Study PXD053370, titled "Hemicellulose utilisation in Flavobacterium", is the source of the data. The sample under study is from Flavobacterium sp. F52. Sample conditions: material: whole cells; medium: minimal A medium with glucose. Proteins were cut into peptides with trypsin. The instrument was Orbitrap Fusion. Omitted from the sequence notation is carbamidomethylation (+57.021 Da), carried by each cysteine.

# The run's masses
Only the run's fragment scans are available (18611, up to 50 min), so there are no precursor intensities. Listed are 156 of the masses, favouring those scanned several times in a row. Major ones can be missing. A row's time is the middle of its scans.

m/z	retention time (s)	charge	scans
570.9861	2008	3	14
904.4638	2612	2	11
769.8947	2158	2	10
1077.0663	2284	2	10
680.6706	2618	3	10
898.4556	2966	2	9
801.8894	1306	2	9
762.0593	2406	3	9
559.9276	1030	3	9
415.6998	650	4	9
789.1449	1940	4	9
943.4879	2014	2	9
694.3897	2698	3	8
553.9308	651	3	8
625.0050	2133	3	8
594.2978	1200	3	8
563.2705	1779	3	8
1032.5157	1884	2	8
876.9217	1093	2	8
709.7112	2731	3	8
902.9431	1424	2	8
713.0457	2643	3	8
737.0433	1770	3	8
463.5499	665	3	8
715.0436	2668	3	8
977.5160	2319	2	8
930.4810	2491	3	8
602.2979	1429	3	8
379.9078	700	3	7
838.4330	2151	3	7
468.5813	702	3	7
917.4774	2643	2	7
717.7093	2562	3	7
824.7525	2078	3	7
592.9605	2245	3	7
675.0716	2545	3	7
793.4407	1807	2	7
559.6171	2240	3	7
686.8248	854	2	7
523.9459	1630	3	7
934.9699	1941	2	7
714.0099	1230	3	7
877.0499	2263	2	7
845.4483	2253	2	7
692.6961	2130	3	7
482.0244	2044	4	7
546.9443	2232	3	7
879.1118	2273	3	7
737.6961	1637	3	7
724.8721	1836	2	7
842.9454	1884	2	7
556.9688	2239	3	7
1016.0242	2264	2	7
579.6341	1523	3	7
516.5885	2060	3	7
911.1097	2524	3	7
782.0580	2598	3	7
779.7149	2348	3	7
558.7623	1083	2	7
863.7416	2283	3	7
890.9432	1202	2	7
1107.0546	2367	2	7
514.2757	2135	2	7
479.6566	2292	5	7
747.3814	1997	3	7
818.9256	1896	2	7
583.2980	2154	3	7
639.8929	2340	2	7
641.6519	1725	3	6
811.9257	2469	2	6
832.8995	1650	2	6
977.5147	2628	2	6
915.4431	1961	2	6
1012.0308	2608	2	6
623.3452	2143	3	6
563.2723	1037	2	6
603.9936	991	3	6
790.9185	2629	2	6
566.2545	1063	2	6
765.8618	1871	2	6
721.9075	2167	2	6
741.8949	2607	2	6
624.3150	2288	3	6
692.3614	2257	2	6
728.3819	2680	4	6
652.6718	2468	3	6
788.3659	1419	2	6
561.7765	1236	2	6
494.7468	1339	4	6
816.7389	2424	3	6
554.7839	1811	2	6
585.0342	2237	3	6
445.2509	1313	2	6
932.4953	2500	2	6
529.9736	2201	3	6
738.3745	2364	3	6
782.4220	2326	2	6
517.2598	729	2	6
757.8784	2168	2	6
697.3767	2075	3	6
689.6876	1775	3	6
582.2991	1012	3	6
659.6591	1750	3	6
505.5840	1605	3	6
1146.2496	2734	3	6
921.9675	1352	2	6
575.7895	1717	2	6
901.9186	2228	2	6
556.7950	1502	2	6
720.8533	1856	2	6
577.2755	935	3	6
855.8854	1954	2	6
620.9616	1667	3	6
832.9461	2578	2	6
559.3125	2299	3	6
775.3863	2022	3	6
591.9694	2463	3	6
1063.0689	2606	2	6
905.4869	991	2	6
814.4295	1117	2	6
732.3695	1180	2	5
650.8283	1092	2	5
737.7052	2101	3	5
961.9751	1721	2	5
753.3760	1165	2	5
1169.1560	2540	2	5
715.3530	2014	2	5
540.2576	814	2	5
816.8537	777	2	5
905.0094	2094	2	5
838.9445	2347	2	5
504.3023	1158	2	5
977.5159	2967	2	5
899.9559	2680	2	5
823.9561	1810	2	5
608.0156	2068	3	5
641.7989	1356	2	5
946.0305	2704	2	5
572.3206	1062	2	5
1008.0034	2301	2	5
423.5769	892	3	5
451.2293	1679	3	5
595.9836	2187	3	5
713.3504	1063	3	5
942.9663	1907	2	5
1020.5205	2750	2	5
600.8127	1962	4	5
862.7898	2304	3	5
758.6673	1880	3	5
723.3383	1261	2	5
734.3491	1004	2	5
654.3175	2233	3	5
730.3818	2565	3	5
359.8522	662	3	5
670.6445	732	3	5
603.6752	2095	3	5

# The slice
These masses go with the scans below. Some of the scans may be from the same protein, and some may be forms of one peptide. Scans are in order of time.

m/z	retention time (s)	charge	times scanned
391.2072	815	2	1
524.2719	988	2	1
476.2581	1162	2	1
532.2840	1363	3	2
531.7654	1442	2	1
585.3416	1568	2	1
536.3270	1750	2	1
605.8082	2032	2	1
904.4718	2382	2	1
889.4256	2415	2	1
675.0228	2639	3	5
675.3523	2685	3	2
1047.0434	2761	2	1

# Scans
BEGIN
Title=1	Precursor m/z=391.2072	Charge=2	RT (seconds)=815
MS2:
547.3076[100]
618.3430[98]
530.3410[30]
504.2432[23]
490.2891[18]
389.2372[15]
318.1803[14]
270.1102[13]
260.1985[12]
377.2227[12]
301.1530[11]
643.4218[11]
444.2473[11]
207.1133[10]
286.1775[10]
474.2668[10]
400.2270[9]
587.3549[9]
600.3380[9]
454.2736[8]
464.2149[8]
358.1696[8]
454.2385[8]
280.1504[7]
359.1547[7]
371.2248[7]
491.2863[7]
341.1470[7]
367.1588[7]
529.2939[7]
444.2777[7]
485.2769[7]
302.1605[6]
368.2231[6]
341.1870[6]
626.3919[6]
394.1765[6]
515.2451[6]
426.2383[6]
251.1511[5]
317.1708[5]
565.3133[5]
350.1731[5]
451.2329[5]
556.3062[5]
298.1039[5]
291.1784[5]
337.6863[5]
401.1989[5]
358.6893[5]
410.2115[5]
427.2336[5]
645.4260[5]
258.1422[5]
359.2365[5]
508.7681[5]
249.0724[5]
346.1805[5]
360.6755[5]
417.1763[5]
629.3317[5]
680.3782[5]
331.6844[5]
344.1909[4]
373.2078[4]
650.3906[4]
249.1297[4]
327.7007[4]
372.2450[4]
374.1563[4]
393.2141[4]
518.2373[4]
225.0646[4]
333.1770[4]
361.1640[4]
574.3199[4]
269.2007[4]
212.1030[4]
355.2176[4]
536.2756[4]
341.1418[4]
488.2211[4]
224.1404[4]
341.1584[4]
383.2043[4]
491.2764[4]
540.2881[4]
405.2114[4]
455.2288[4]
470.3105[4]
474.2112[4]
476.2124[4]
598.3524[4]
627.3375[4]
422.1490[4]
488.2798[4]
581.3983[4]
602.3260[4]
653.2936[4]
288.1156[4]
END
Peaks accounted for: 207.1133: a2+; 260.1985: y2+; 359.1547: int AGTE; 371.2248: y3-H2O+; 389.2372: y3+; 490.2891: y4+; 529.2939: y5-H2O+; 547.3076: y5+; 600.3380: y6-H2O+; 618.3430: y6+
Peptide candidates:
#1 YAGTELK | almost certain
Source protein: Co-chaperonin GroES (groS, A0A1G5KCV4, Flavobacterium anhuiense)

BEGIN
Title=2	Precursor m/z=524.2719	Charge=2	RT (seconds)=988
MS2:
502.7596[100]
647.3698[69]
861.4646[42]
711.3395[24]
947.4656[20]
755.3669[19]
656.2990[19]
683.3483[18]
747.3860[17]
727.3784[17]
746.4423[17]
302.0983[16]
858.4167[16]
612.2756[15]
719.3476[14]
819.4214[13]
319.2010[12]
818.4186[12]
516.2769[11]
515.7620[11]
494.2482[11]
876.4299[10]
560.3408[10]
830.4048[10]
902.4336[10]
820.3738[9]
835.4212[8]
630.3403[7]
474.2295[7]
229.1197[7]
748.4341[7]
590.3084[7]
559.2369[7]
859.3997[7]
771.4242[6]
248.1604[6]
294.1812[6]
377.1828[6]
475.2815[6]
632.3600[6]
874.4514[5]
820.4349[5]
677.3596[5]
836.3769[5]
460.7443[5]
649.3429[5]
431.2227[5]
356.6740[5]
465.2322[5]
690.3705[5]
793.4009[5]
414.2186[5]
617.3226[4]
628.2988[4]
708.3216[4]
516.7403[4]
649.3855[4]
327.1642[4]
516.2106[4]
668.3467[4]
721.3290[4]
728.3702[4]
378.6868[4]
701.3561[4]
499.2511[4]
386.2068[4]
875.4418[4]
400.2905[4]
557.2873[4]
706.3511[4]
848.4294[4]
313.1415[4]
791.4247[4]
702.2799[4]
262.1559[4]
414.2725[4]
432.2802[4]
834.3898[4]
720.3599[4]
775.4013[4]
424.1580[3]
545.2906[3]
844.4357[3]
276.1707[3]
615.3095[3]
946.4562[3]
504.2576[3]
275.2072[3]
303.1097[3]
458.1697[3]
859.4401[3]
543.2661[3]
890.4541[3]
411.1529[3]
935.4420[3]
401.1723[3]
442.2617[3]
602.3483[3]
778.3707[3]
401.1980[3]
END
Peaks accounted for: 248.1604: y2+; 302.0983: b3+; 319.2010: y3+; 401.1723: b4+; 414.2725: y4-H2O+; 432.2802: y4+; 515.7620: precursor-NH3++; 560.3408: y5+; 630.3403: y6-NH3+; 647.3698: y6+; 711.3395: b7-H2O+; 746.4423: y7+; 844.4357: y8-NH3+; 861.4646: y8+
Peptide candidates:
#1 GEDVSQLATK | highly likely
Source protein: Beta-propeller domain-containing protein, methanol dehydrogenase (NU08_1253, A0A444W1D7, Flavobacterium anhuiense)

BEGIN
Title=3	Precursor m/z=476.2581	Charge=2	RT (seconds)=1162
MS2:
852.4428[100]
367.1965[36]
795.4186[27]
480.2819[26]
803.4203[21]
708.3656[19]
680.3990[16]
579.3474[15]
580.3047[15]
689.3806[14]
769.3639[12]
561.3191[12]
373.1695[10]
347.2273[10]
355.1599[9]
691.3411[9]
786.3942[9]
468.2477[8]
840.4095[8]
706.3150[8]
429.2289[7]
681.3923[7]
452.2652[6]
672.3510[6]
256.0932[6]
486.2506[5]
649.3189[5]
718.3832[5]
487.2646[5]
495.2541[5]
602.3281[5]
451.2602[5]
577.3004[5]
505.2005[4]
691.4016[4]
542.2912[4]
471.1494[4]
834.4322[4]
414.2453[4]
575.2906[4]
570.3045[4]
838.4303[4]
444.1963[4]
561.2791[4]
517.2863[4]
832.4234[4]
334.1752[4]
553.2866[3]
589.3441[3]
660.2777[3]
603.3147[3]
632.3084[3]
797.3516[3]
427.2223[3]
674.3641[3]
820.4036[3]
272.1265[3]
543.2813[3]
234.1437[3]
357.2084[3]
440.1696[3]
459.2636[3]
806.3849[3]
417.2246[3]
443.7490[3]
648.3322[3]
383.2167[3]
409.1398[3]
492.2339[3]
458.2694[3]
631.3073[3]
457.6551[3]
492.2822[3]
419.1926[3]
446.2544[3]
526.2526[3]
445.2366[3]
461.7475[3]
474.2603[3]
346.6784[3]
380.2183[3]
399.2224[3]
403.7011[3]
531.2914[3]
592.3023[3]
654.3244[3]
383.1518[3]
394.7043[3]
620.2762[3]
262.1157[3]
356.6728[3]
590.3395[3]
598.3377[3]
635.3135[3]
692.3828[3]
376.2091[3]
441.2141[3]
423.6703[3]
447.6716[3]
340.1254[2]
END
Peaks accounted for: 272.1265: b3+; 334.1752: int LYG; 355.1599: b4-H2O+; 367.1965: y3+; 373.1695: b4+; 480.2819: y4+; 579.3474: y5+; 680.3990: y6+; 795.4186: y7+; 834.4322: y8-H2O+; 852.4428: y8+
Peptide candidates:
#1 VGDTVLYGK | almost certain
Source protein: Co-chaperonin GroES (groS, A0A1G5KCV4, Flavobacterium anhuiense)
Further peaks fit a co-eluting peptide: FNQDVLSK (2+), giving 234.1437: y2+; 262.1157: b2+; 347.2273: y3+; 505.2005: b4+; 561.3191: y5+; 689.3806: y6+; 803.4203: y7+

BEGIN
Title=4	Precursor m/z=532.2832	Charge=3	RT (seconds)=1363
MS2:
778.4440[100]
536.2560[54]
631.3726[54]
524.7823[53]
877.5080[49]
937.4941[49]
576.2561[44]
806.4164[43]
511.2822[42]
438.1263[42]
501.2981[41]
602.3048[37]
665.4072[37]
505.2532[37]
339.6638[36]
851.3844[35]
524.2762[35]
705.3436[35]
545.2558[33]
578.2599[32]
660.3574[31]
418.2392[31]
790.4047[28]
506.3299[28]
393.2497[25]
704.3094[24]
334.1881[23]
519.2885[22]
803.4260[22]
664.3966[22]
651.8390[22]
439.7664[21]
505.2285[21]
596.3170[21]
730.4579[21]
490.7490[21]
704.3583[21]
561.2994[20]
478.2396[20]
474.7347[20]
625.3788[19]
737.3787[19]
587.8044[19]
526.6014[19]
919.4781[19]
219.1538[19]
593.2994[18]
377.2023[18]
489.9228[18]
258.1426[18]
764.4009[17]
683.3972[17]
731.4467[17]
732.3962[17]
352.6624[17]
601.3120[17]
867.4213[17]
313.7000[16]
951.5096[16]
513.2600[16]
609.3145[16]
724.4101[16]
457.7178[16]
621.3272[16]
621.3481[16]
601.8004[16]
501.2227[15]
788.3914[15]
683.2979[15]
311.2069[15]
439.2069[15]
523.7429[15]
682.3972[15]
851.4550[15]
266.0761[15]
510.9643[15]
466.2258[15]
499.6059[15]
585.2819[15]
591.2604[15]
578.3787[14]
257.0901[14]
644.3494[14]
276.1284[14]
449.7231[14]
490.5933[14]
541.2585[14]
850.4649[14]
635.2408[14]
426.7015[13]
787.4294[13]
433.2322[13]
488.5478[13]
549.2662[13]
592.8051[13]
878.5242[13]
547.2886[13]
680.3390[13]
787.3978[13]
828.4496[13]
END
Peaks accounted for: 352.6624: b5++; 393.2497: y3+; 439.2069: b3+; 457.7178: b7-NH3++; 466.2258: b7++; 501.2227: b8-NH3++; 501.2981: y9-H2O++; 506.3299: y4+; 526.6014: precursor-NH3+++; 536.2560: b9-H2O++; 545.2558: b9++; 576.2561: b4+; 592.8051: b10-H2O++; 593.2994: b10-NH3++; 601.8004: b10++; 651.8390: y11-NH3++; 660.3574: y11++; 664.3966: y6+; 704.3094: b5+; 724.4101: y12++; 778.4440: y7+
Peptide candidates:
#1 M[+15.9949]KYHQINSALFVK | almost certain
Source protein: Xaa-Pro aminopeptidase (SAMN02927916_1183, A0ABY0LG73, Flavobacterium anhuiense)

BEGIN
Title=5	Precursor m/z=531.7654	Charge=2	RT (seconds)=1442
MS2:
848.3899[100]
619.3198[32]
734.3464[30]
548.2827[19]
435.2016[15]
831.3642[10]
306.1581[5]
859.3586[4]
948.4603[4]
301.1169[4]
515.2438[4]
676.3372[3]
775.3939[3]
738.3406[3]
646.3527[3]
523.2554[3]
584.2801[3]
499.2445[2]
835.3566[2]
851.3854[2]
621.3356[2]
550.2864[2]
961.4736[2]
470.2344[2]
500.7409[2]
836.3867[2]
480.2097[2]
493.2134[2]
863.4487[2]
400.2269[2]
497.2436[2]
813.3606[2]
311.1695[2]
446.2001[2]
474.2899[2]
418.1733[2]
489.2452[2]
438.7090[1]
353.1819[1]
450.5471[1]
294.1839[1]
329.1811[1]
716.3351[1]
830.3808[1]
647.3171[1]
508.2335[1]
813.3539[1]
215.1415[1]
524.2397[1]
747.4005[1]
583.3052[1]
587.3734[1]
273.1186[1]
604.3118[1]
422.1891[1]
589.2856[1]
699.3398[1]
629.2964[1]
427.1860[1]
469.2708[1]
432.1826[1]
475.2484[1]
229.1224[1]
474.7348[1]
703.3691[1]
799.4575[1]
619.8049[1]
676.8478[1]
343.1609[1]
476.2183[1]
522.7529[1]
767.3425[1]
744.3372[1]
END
Peaks accounted for: 306.1581: y2+; 311.1695: b3-H2O+; 329.1811: b3+; 343.1609: int LND; 418.1733: y3-NH3+; 435.2016: y3+; 515.2438: b5+; 523.2554: precursor-NH3++; 548.2827: y4+; 619.3198: y5+; 716.3351: y6-H2O+; 734.3464: y6+; 830.3808: y7-H2O+; 831.3642: y7-NH3+; 848.3899: y7+; 961.4736: y8+
Peptide candidates:
#1 TLNDAIEMR | almost certain

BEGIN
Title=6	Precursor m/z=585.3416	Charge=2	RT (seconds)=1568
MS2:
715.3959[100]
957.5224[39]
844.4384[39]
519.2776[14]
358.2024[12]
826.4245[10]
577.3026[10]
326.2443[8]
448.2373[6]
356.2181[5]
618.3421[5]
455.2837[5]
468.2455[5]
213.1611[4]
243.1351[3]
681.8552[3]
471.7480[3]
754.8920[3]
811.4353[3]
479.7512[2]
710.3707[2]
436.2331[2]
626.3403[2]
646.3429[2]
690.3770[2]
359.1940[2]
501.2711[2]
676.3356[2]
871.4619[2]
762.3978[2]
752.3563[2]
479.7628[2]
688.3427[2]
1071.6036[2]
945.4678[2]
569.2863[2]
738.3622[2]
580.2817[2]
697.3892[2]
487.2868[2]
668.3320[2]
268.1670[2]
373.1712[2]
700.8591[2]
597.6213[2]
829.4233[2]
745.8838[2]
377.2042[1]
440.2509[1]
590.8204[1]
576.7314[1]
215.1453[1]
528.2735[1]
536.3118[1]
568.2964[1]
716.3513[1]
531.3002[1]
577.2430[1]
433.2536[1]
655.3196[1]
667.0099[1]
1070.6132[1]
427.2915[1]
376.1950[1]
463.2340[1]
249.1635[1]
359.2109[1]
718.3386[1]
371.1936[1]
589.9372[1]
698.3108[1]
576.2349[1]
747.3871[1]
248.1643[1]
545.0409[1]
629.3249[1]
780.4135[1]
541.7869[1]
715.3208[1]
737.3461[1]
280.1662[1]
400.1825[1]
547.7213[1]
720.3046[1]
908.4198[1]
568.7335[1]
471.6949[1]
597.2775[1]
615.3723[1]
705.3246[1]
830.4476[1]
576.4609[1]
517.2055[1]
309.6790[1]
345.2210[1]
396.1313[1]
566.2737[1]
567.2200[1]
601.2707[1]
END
Peaks accounted for: 213.1611: b2+; 243.1351: int IE; 248.1643: y2+; 268.1670: int PVA; 309.6790: y6++; 326.2443: b3+; 356.2181: int LIE; 358.2024: y7++; 359.1940: y3-H2O+; 371.1936: int VAAE; 373.1712: int AAET; 377.2042: y3+; 427.2915: a4+; 448.2373: y4+; 455.2837: b4+; 468.2455: int PVAAE; 501.2711: y5-H2O+; 519.2776: y5+; 618.3421: y6+; 697.3892: y7-H2O+; 715.3959: y7+; 826.4245: y8-H2O+; 844.4384: y8+; 957.5224: y9+; 1070.6132: y10+
Peptide candidates:
#1 VLIEPVAAETK | almost certain
Source protein: Co-chaperonin GroES (groS, A0A1G5KCV4, Flavobacterium anhuiense)

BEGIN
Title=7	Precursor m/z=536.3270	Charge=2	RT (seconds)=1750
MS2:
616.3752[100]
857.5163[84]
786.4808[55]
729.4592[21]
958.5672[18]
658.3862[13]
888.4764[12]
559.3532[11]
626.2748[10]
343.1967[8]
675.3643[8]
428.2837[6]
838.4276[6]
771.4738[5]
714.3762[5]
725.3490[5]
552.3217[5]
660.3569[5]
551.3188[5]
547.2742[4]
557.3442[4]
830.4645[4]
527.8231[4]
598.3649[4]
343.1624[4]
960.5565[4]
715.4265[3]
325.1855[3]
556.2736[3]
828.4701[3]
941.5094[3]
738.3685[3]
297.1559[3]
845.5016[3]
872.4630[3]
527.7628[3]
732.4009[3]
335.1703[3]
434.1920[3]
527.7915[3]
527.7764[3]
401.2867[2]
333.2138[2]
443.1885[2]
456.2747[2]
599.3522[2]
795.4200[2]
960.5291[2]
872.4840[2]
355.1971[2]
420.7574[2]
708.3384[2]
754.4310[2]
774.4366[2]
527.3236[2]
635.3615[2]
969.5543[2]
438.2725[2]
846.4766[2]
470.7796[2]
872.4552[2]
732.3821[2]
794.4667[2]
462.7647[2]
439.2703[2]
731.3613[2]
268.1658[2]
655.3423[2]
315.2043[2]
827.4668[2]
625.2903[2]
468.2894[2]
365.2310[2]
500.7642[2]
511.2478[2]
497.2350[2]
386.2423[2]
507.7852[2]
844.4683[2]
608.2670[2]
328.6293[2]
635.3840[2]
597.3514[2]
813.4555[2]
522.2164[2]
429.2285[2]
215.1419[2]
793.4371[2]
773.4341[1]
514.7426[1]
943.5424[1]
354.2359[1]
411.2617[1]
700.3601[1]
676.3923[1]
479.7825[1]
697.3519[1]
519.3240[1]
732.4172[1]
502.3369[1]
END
Peaks accounted for: 215.1419: b2+; 268.1658: b3-H2O+; 315.2043: a4+; 325.1855: b4-H2O+; 343.1967: b4+; 365.2310: y7++; 401.2867: y3+; 428.2837: a5+; 438.2725: b5-H2O+; 456.2747: b5+; 470.7796: y10-H2O++; 479.7825: y10++; 502.3369: y4+; 527.3236: precursor-H2O++; 527.8231: precursor-NH3++; 552.3217: b7-H2O+; 559.3532: y5+; 598.3649: y6-H2O+; 599.3522: y6-NH3+; 616.3752: y6+; 729.4592: y7+; 786.4808: y8+; 857.5163: y9+; 958.5672: y10+
Peptide candidates:
#1 LTAGIGGTIIR | almost certain
Source protein: Beta-propeller domain-containing protein, methanol dehydrogenase (NU08_1253, A0A444W1D7, Flavobacterium anhuiense)

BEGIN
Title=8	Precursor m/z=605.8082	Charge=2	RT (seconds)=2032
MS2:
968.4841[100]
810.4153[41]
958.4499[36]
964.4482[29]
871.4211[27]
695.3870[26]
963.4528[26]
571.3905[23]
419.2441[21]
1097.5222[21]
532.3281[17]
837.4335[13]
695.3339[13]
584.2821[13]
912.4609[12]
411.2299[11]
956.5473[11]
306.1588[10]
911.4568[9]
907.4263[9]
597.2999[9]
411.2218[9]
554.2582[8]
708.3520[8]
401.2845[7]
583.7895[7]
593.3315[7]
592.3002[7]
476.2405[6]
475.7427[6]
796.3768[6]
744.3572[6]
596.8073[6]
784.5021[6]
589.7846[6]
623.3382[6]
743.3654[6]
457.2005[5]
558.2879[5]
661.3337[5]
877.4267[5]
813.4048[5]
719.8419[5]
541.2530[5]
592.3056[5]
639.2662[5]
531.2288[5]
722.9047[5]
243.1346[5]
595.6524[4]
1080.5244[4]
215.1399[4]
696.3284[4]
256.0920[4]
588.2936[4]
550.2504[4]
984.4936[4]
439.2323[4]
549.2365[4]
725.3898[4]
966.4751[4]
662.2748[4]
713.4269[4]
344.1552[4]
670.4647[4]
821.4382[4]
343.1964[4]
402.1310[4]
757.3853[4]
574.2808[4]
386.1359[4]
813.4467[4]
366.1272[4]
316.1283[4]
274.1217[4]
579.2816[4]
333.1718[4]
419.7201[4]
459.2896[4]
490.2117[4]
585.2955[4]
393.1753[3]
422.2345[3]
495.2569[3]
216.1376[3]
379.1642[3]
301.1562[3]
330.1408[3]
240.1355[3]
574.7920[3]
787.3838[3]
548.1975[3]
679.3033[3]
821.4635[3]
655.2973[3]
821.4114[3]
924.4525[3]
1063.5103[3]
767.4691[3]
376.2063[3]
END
Peaks accounted for: 215.1399: a2+; 243.1346: b2+; 306.1588: y2+; 419.2441: y3+; 475.7427: y8-H2O++; 476.2405: y8-NH3++; 532.3281: y4+; 596.8073: precursor-H2O++; 597.2999: precursor-NH3++; 679.3033: b6+; 695.3870: y5+; 810.4153: y6+; 911.4568: y7+; 968.4841: y8+; 1080.5244: y9-NH3+; 1097.5222: y9+
Peptide candidates:
#1 LEGTDYLIMR | almost certain
Source protein: Co-chaperonin GroES (groS, A0A1G5KCV4, Flavobacterium anhuiense)

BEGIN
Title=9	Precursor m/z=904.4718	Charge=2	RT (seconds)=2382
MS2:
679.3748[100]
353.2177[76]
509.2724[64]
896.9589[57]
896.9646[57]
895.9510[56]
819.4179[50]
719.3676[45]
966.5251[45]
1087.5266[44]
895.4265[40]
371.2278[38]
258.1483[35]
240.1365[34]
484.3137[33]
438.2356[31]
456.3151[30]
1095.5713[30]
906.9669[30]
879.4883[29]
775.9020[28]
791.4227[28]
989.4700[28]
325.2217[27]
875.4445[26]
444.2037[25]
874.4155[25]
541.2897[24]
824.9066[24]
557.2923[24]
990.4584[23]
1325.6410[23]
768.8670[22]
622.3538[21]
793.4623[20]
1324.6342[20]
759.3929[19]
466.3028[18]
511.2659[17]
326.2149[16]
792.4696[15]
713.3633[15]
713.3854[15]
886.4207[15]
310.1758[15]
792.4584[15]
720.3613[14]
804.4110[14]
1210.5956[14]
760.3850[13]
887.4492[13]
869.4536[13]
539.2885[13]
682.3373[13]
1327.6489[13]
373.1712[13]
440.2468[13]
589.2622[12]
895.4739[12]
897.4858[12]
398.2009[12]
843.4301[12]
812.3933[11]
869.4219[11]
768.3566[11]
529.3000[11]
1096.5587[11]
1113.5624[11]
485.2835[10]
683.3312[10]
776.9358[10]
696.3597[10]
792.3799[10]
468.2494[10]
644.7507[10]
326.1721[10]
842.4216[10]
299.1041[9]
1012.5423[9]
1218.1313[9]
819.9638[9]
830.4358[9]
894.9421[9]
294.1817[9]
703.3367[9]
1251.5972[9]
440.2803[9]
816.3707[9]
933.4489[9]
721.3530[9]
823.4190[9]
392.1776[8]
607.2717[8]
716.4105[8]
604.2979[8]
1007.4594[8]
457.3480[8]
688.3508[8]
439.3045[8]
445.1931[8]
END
Peaks accounted for: 240.1365: b3-H2O+; 258.1483: b3+; 310.1758: y2+; 353.2177: b4-H2O+; 371.2278: b4+; 438.2356: y3+; 440.2468: y8++; 456.3151: a5+; 466.3028: b5-H2O+; 484.3137: b5+; 509.2724: y4+; 539.2885: y10-H2O++; 622.3538: y5+; 679.3748: y6+; 696.3597: b7-NH3+; 713.3854: b7+; 719.3676: y13++; 775.9020: y14++; 792.4584: y7+; 819.4179: y15++; 842.4216: b8+; 879.4883: y8+; 895.4739: precursor-H2O++; 895.9510: precursor-NH3++; 966.5251: y9+; 1095.5713: y10+; 1210.5956: y11+; 1324.6342: y12+; 1325.6410: y12+ iso1
Peptide candidates:
#1 GISILNDESSLGLAQYK | almost certain
Source protein: Protease 4 (sppA, A0AAC9GH22, Flavobacterium anhuiense)

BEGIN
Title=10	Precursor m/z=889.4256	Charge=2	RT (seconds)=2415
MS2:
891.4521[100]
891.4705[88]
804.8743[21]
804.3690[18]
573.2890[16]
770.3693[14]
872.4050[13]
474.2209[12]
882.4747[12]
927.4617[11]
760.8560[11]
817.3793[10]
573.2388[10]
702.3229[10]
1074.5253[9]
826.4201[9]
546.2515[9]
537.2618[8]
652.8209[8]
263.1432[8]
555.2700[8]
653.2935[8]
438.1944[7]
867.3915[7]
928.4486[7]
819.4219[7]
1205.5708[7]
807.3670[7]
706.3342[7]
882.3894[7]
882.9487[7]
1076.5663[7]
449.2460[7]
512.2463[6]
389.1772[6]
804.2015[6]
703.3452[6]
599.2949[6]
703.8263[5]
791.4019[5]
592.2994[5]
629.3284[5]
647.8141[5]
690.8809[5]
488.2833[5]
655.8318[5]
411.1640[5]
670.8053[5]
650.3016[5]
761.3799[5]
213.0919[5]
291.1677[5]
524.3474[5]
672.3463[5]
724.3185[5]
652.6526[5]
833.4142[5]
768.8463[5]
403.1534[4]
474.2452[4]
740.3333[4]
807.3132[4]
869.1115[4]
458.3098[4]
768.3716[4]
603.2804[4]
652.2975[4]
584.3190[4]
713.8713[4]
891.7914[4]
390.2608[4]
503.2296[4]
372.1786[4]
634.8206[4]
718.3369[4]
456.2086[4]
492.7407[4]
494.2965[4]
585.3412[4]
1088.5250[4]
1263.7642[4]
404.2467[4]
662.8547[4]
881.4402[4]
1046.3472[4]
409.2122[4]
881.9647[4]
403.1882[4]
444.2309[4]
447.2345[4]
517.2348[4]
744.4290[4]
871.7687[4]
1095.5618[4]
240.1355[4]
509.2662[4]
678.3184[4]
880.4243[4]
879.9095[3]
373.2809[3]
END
Peaks accounted for: 240.1355: b3-H2O+; 456.2086: b5-H2O+; 474.2209: b5+; 537.2618: y4+; 555.2700: b6-H2O+; 573.2890: b6+; 603.2804: y9++; 652.2975: y5+; 652.8209: y10++; 760.8560: y12++; 804.3690: y13++; 804.8743: y13++ iso1; 807.3670: b14-H2O++; 880.4243: precursor-H2O++; 927.4617: y7+; 1074.5253: y8+; 1205.5708: y9+
Peptide candidates:
#1 GLSSEVMFFKDFQDK | almost certain
Source protein: Protease 4 (sppA, A0AAC9GH22, Flavobacterium anhuiense)

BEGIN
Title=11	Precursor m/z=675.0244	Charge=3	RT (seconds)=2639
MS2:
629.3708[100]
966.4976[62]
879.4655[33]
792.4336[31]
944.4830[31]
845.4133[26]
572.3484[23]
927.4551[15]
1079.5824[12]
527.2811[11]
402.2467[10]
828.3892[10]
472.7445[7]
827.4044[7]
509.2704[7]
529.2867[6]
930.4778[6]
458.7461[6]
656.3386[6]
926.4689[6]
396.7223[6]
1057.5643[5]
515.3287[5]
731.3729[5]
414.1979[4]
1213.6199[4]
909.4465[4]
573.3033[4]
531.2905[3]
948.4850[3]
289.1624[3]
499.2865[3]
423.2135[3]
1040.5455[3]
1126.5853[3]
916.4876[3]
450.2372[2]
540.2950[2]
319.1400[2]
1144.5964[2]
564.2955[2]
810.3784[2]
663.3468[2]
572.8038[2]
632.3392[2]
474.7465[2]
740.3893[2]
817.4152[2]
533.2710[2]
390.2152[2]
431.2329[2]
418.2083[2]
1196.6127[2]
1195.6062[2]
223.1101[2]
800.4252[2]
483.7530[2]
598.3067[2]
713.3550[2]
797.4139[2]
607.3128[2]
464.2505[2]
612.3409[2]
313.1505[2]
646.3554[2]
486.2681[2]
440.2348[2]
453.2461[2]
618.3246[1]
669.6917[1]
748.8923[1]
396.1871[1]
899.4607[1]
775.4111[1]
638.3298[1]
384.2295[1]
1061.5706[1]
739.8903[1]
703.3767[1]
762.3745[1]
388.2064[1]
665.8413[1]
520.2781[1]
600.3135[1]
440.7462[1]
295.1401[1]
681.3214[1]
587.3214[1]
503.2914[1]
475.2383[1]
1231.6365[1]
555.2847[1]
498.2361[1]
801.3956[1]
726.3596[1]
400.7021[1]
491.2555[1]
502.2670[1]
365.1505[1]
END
Peaks accounted for: 289.1624: y2+; 295.1401: b4-H2O+; 313.1505: b4+; 319.1400: int FGN; 388.2064: y7-NH3++; 396.1871: b5-H2O+; 396.7223: y7++; 402.2467: y3+; 414.1979: b5+; 418.2083: int FGNV; 431.2329: y8-H2O++; 440.2348: y8++; 474.7465: y9-H2O++; 475.2383: y9-NH3++; 483.7530: y9++; 499.2865: a6+; 509.2704: b6-H2O+; 515.3287: y4+; 527.2811: b6+; 531.2905: y10-H2O++; 540.2950: y10++; 572.3484: y5+; 612.3409: y6-NH3+; 629.3708: y6+; 656.3386: b7-H2O+; 703.3767: a8+; 713.3550: b8-H2O+; 731.3729: b8+; 739.8903: y14-H2O++; 740.3893: y14-H2O++ iso1; 748.8923: y14++; 775.4111: y7-NH3+; 792.4336: y7+; 817.4152: a9+; 827.4044: b9-H2O+; 828.3892: b9-NH3+; 845.4133: b9+; 879.4655: y8+; 916.4876: a10+; 926.4689: b10-H2O+; 927.4551: b10-NH3+; 944.4830: b10+; 948.4850: y9-H2O+; 966.4976: y9+; 1040.5455: b11-NH3+; 1057.5643: b11+; 1061.5706: y10-H2O+; 1079.5824: y10+; 1126.5853: b12-H2O+; 1144.5964: b12+; 1213.6199: b13-H2O+; 1231.6365: b13+
Peptide candidates:
#1 GPSATLFGNVLSSYGGLINR | almost certain

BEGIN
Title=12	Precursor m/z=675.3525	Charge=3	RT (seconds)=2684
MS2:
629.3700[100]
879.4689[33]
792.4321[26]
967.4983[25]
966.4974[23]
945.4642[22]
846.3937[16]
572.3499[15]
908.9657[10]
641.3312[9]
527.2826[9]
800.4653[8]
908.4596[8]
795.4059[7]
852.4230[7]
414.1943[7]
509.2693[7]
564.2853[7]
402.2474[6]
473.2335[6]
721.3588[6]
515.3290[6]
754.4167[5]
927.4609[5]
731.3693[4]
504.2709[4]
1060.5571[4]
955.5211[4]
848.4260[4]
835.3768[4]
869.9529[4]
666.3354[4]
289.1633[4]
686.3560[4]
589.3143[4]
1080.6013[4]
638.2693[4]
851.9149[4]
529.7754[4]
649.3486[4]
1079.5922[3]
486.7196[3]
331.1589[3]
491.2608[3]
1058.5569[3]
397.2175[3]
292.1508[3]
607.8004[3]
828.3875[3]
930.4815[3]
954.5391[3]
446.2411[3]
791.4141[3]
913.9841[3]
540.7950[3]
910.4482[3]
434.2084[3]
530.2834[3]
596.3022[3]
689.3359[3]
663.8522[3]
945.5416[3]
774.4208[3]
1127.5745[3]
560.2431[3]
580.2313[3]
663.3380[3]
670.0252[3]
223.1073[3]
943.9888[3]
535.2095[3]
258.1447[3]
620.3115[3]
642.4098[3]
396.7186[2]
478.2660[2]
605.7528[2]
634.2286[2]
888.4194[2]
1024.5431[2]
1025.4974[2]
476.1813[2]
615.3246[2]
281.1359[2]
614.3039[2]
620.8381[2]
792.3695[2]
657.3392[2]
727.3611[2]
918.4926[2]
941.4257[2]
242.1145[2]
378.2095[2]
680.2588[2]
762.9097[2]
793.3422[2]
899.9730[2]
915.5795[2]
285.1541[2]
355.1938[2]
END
Compared with scan 11, the neutral mass is about 0.98 Da heavier. The peaks in common include that scan's y4+, y5+, y6+, y7+, y7++, y8+, y9+ and y10+. Moved by the same mass: scan 11's b9+ to 846.3937, b10+ to 945.4642, b11+ to 1058.5569.
Peaks accounted for: 242.1145: b3+; 289.1633: y2+; 396.7186: y7++; 402.2474: y3+; 414.1943: b5+; 509.2693: b6-H2O+; 515.3290: y4+; 527.2826: b6+; 572.3499: y5+; 629.3700: y6+; 731.3693: b8+; 792.4321: y7+; 828.3875: b9-H2O+; 846.3937: b9+; 879.4689: y8+; 927.4609: b10-H2O+; 945.4642: b10+; 966.4974: y9+; 967.4983: y9+ iso1; 1058.5569: b11+; 1079.5922: y10+; 1080.6013: y10+ iso1; 1127.5745: b12-H2O+
Peptide candidates:
#1 GPSATLFGN[+0.9840]VLSSYGGLINR | almost certain

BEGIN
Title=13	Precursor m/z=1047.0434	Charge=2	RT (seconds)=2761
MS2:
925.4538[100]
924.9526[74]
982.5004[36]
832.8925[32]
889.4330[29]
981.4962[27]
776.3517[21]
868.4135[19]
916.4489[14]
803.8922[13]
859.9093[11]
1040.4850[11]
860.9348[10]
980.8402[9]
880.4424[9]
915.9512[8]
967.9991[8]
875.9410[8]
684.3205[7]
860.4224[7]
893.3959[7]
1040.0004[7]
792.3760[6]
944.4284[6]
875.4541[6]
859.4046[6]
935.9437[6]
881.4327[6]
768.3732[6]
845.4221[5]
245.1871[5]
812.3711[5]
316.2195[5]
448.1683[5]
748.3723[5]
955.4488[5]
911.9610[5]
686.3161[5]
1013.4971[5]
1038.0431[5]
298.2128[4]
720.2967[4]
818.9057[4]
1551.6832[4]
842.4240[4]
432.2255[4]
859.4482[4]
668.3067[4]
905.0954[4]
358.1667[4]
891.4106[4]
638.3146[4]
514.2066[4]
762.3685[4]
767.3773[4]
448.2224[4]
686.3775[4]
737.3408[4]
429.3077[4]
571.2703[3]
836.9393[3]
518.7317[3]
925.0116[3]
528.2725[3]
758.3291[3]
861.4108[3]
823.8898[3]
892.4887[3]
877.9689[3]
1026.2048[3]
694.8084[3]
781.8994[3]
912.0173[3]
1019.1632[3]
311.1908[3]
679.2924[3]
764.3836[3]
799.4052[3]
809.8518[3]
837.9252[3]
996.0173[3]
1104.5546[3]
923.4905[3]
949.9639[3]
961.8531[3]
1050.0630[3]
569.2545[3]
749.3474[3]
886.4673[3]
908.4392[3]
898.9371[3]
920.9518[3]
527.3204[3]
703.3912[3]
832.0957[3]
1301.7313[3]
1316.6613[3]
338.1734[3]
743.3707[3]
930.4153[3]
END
Peaks accounted for: 245.1871: y2+; 298.2128: y3-H2O+; 316.2195: y3+; 429.3077: y4+; 679.2924: b6+; 764.3836: a7+; 776.3517: b13++; 792.3760: b7+; 823.8898: b14-H2O++; 832.8925: b14++; 880.4424: b15-H2O++; 889.4330: b15++; 915.9512: b16-H2O++; 916.4489: b16-NH3++; 924.9526: b16++; 925.4538: b16++ iso1; 981.4962: b17++; 1038.0431: precursor-H2O++; 1551.6832: b13+
Peptide candidates:
#1 LEGTDYLIMREDDILAII | highly likely
Source protein: Co-chaperonin GroES (groS, A0A1G5KCV4, Flavobacterium anhuiense)

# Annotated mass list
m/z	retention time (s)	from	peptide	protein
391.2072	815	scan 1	YAGTELK	groS
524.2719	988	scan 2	GEDVSQLATK	Beta-propeller domain-containing protein, methanol dehydrogenase (A0A444W1D7)
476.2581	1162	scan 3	VGDTVLYGK	groS
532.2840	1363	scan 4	M[+15.9949]KYHQINSALFVK	Xaa-Pro aminopeptidase (A0ABY0LG73)
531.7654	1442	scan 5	TLNDAIEMR	-
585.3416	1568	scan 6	VLIEPVAAETK	groS
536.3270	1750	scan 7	LTAGIGGTIIR	Beta-propeller domain-containing protein, methanol dehydrogenase (A0A444W1D7)
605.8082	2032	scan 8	LEGTDYLIMR	groS
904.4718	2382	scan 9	GISILNDESSLGLAQYK	sppA
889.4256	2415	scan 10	GLSSEVMFFKDFQDK	sppA
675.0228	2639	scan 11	GPSATLFGNVLSSYGGLINR	-
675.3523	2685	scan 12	GPSATLFGN[+0.9840]VLSSYGGLINR	-
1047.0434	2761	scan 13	LEGTDYLIMREDDILAII	groS

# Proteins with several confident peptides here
- Scans 1, 3, 6, 8 and 13: 5 peptides of Co-chaperonin GroES (groS, A0A1G5KCV4, Flavobacterium anhuiense). These scans cover residues 12-22 and 58-91 of its 91 residues.
- Scans 2 and 7: 2 peptides of Beta-propeller domain-containing protein, methanol dehydrogenase (NU08_1253, A0A444W1D7, Flavobacterium anhuiense). These scans cover residues 86-95 and 135-145 of its 279 residues.
- Scans 9 and 10: 2 peptides of Protease 4 (sppA, A0AAC9GH22, Flavobacterium anhuiense). These scans cover residues 95-111 and 160-174 of its 585 residues.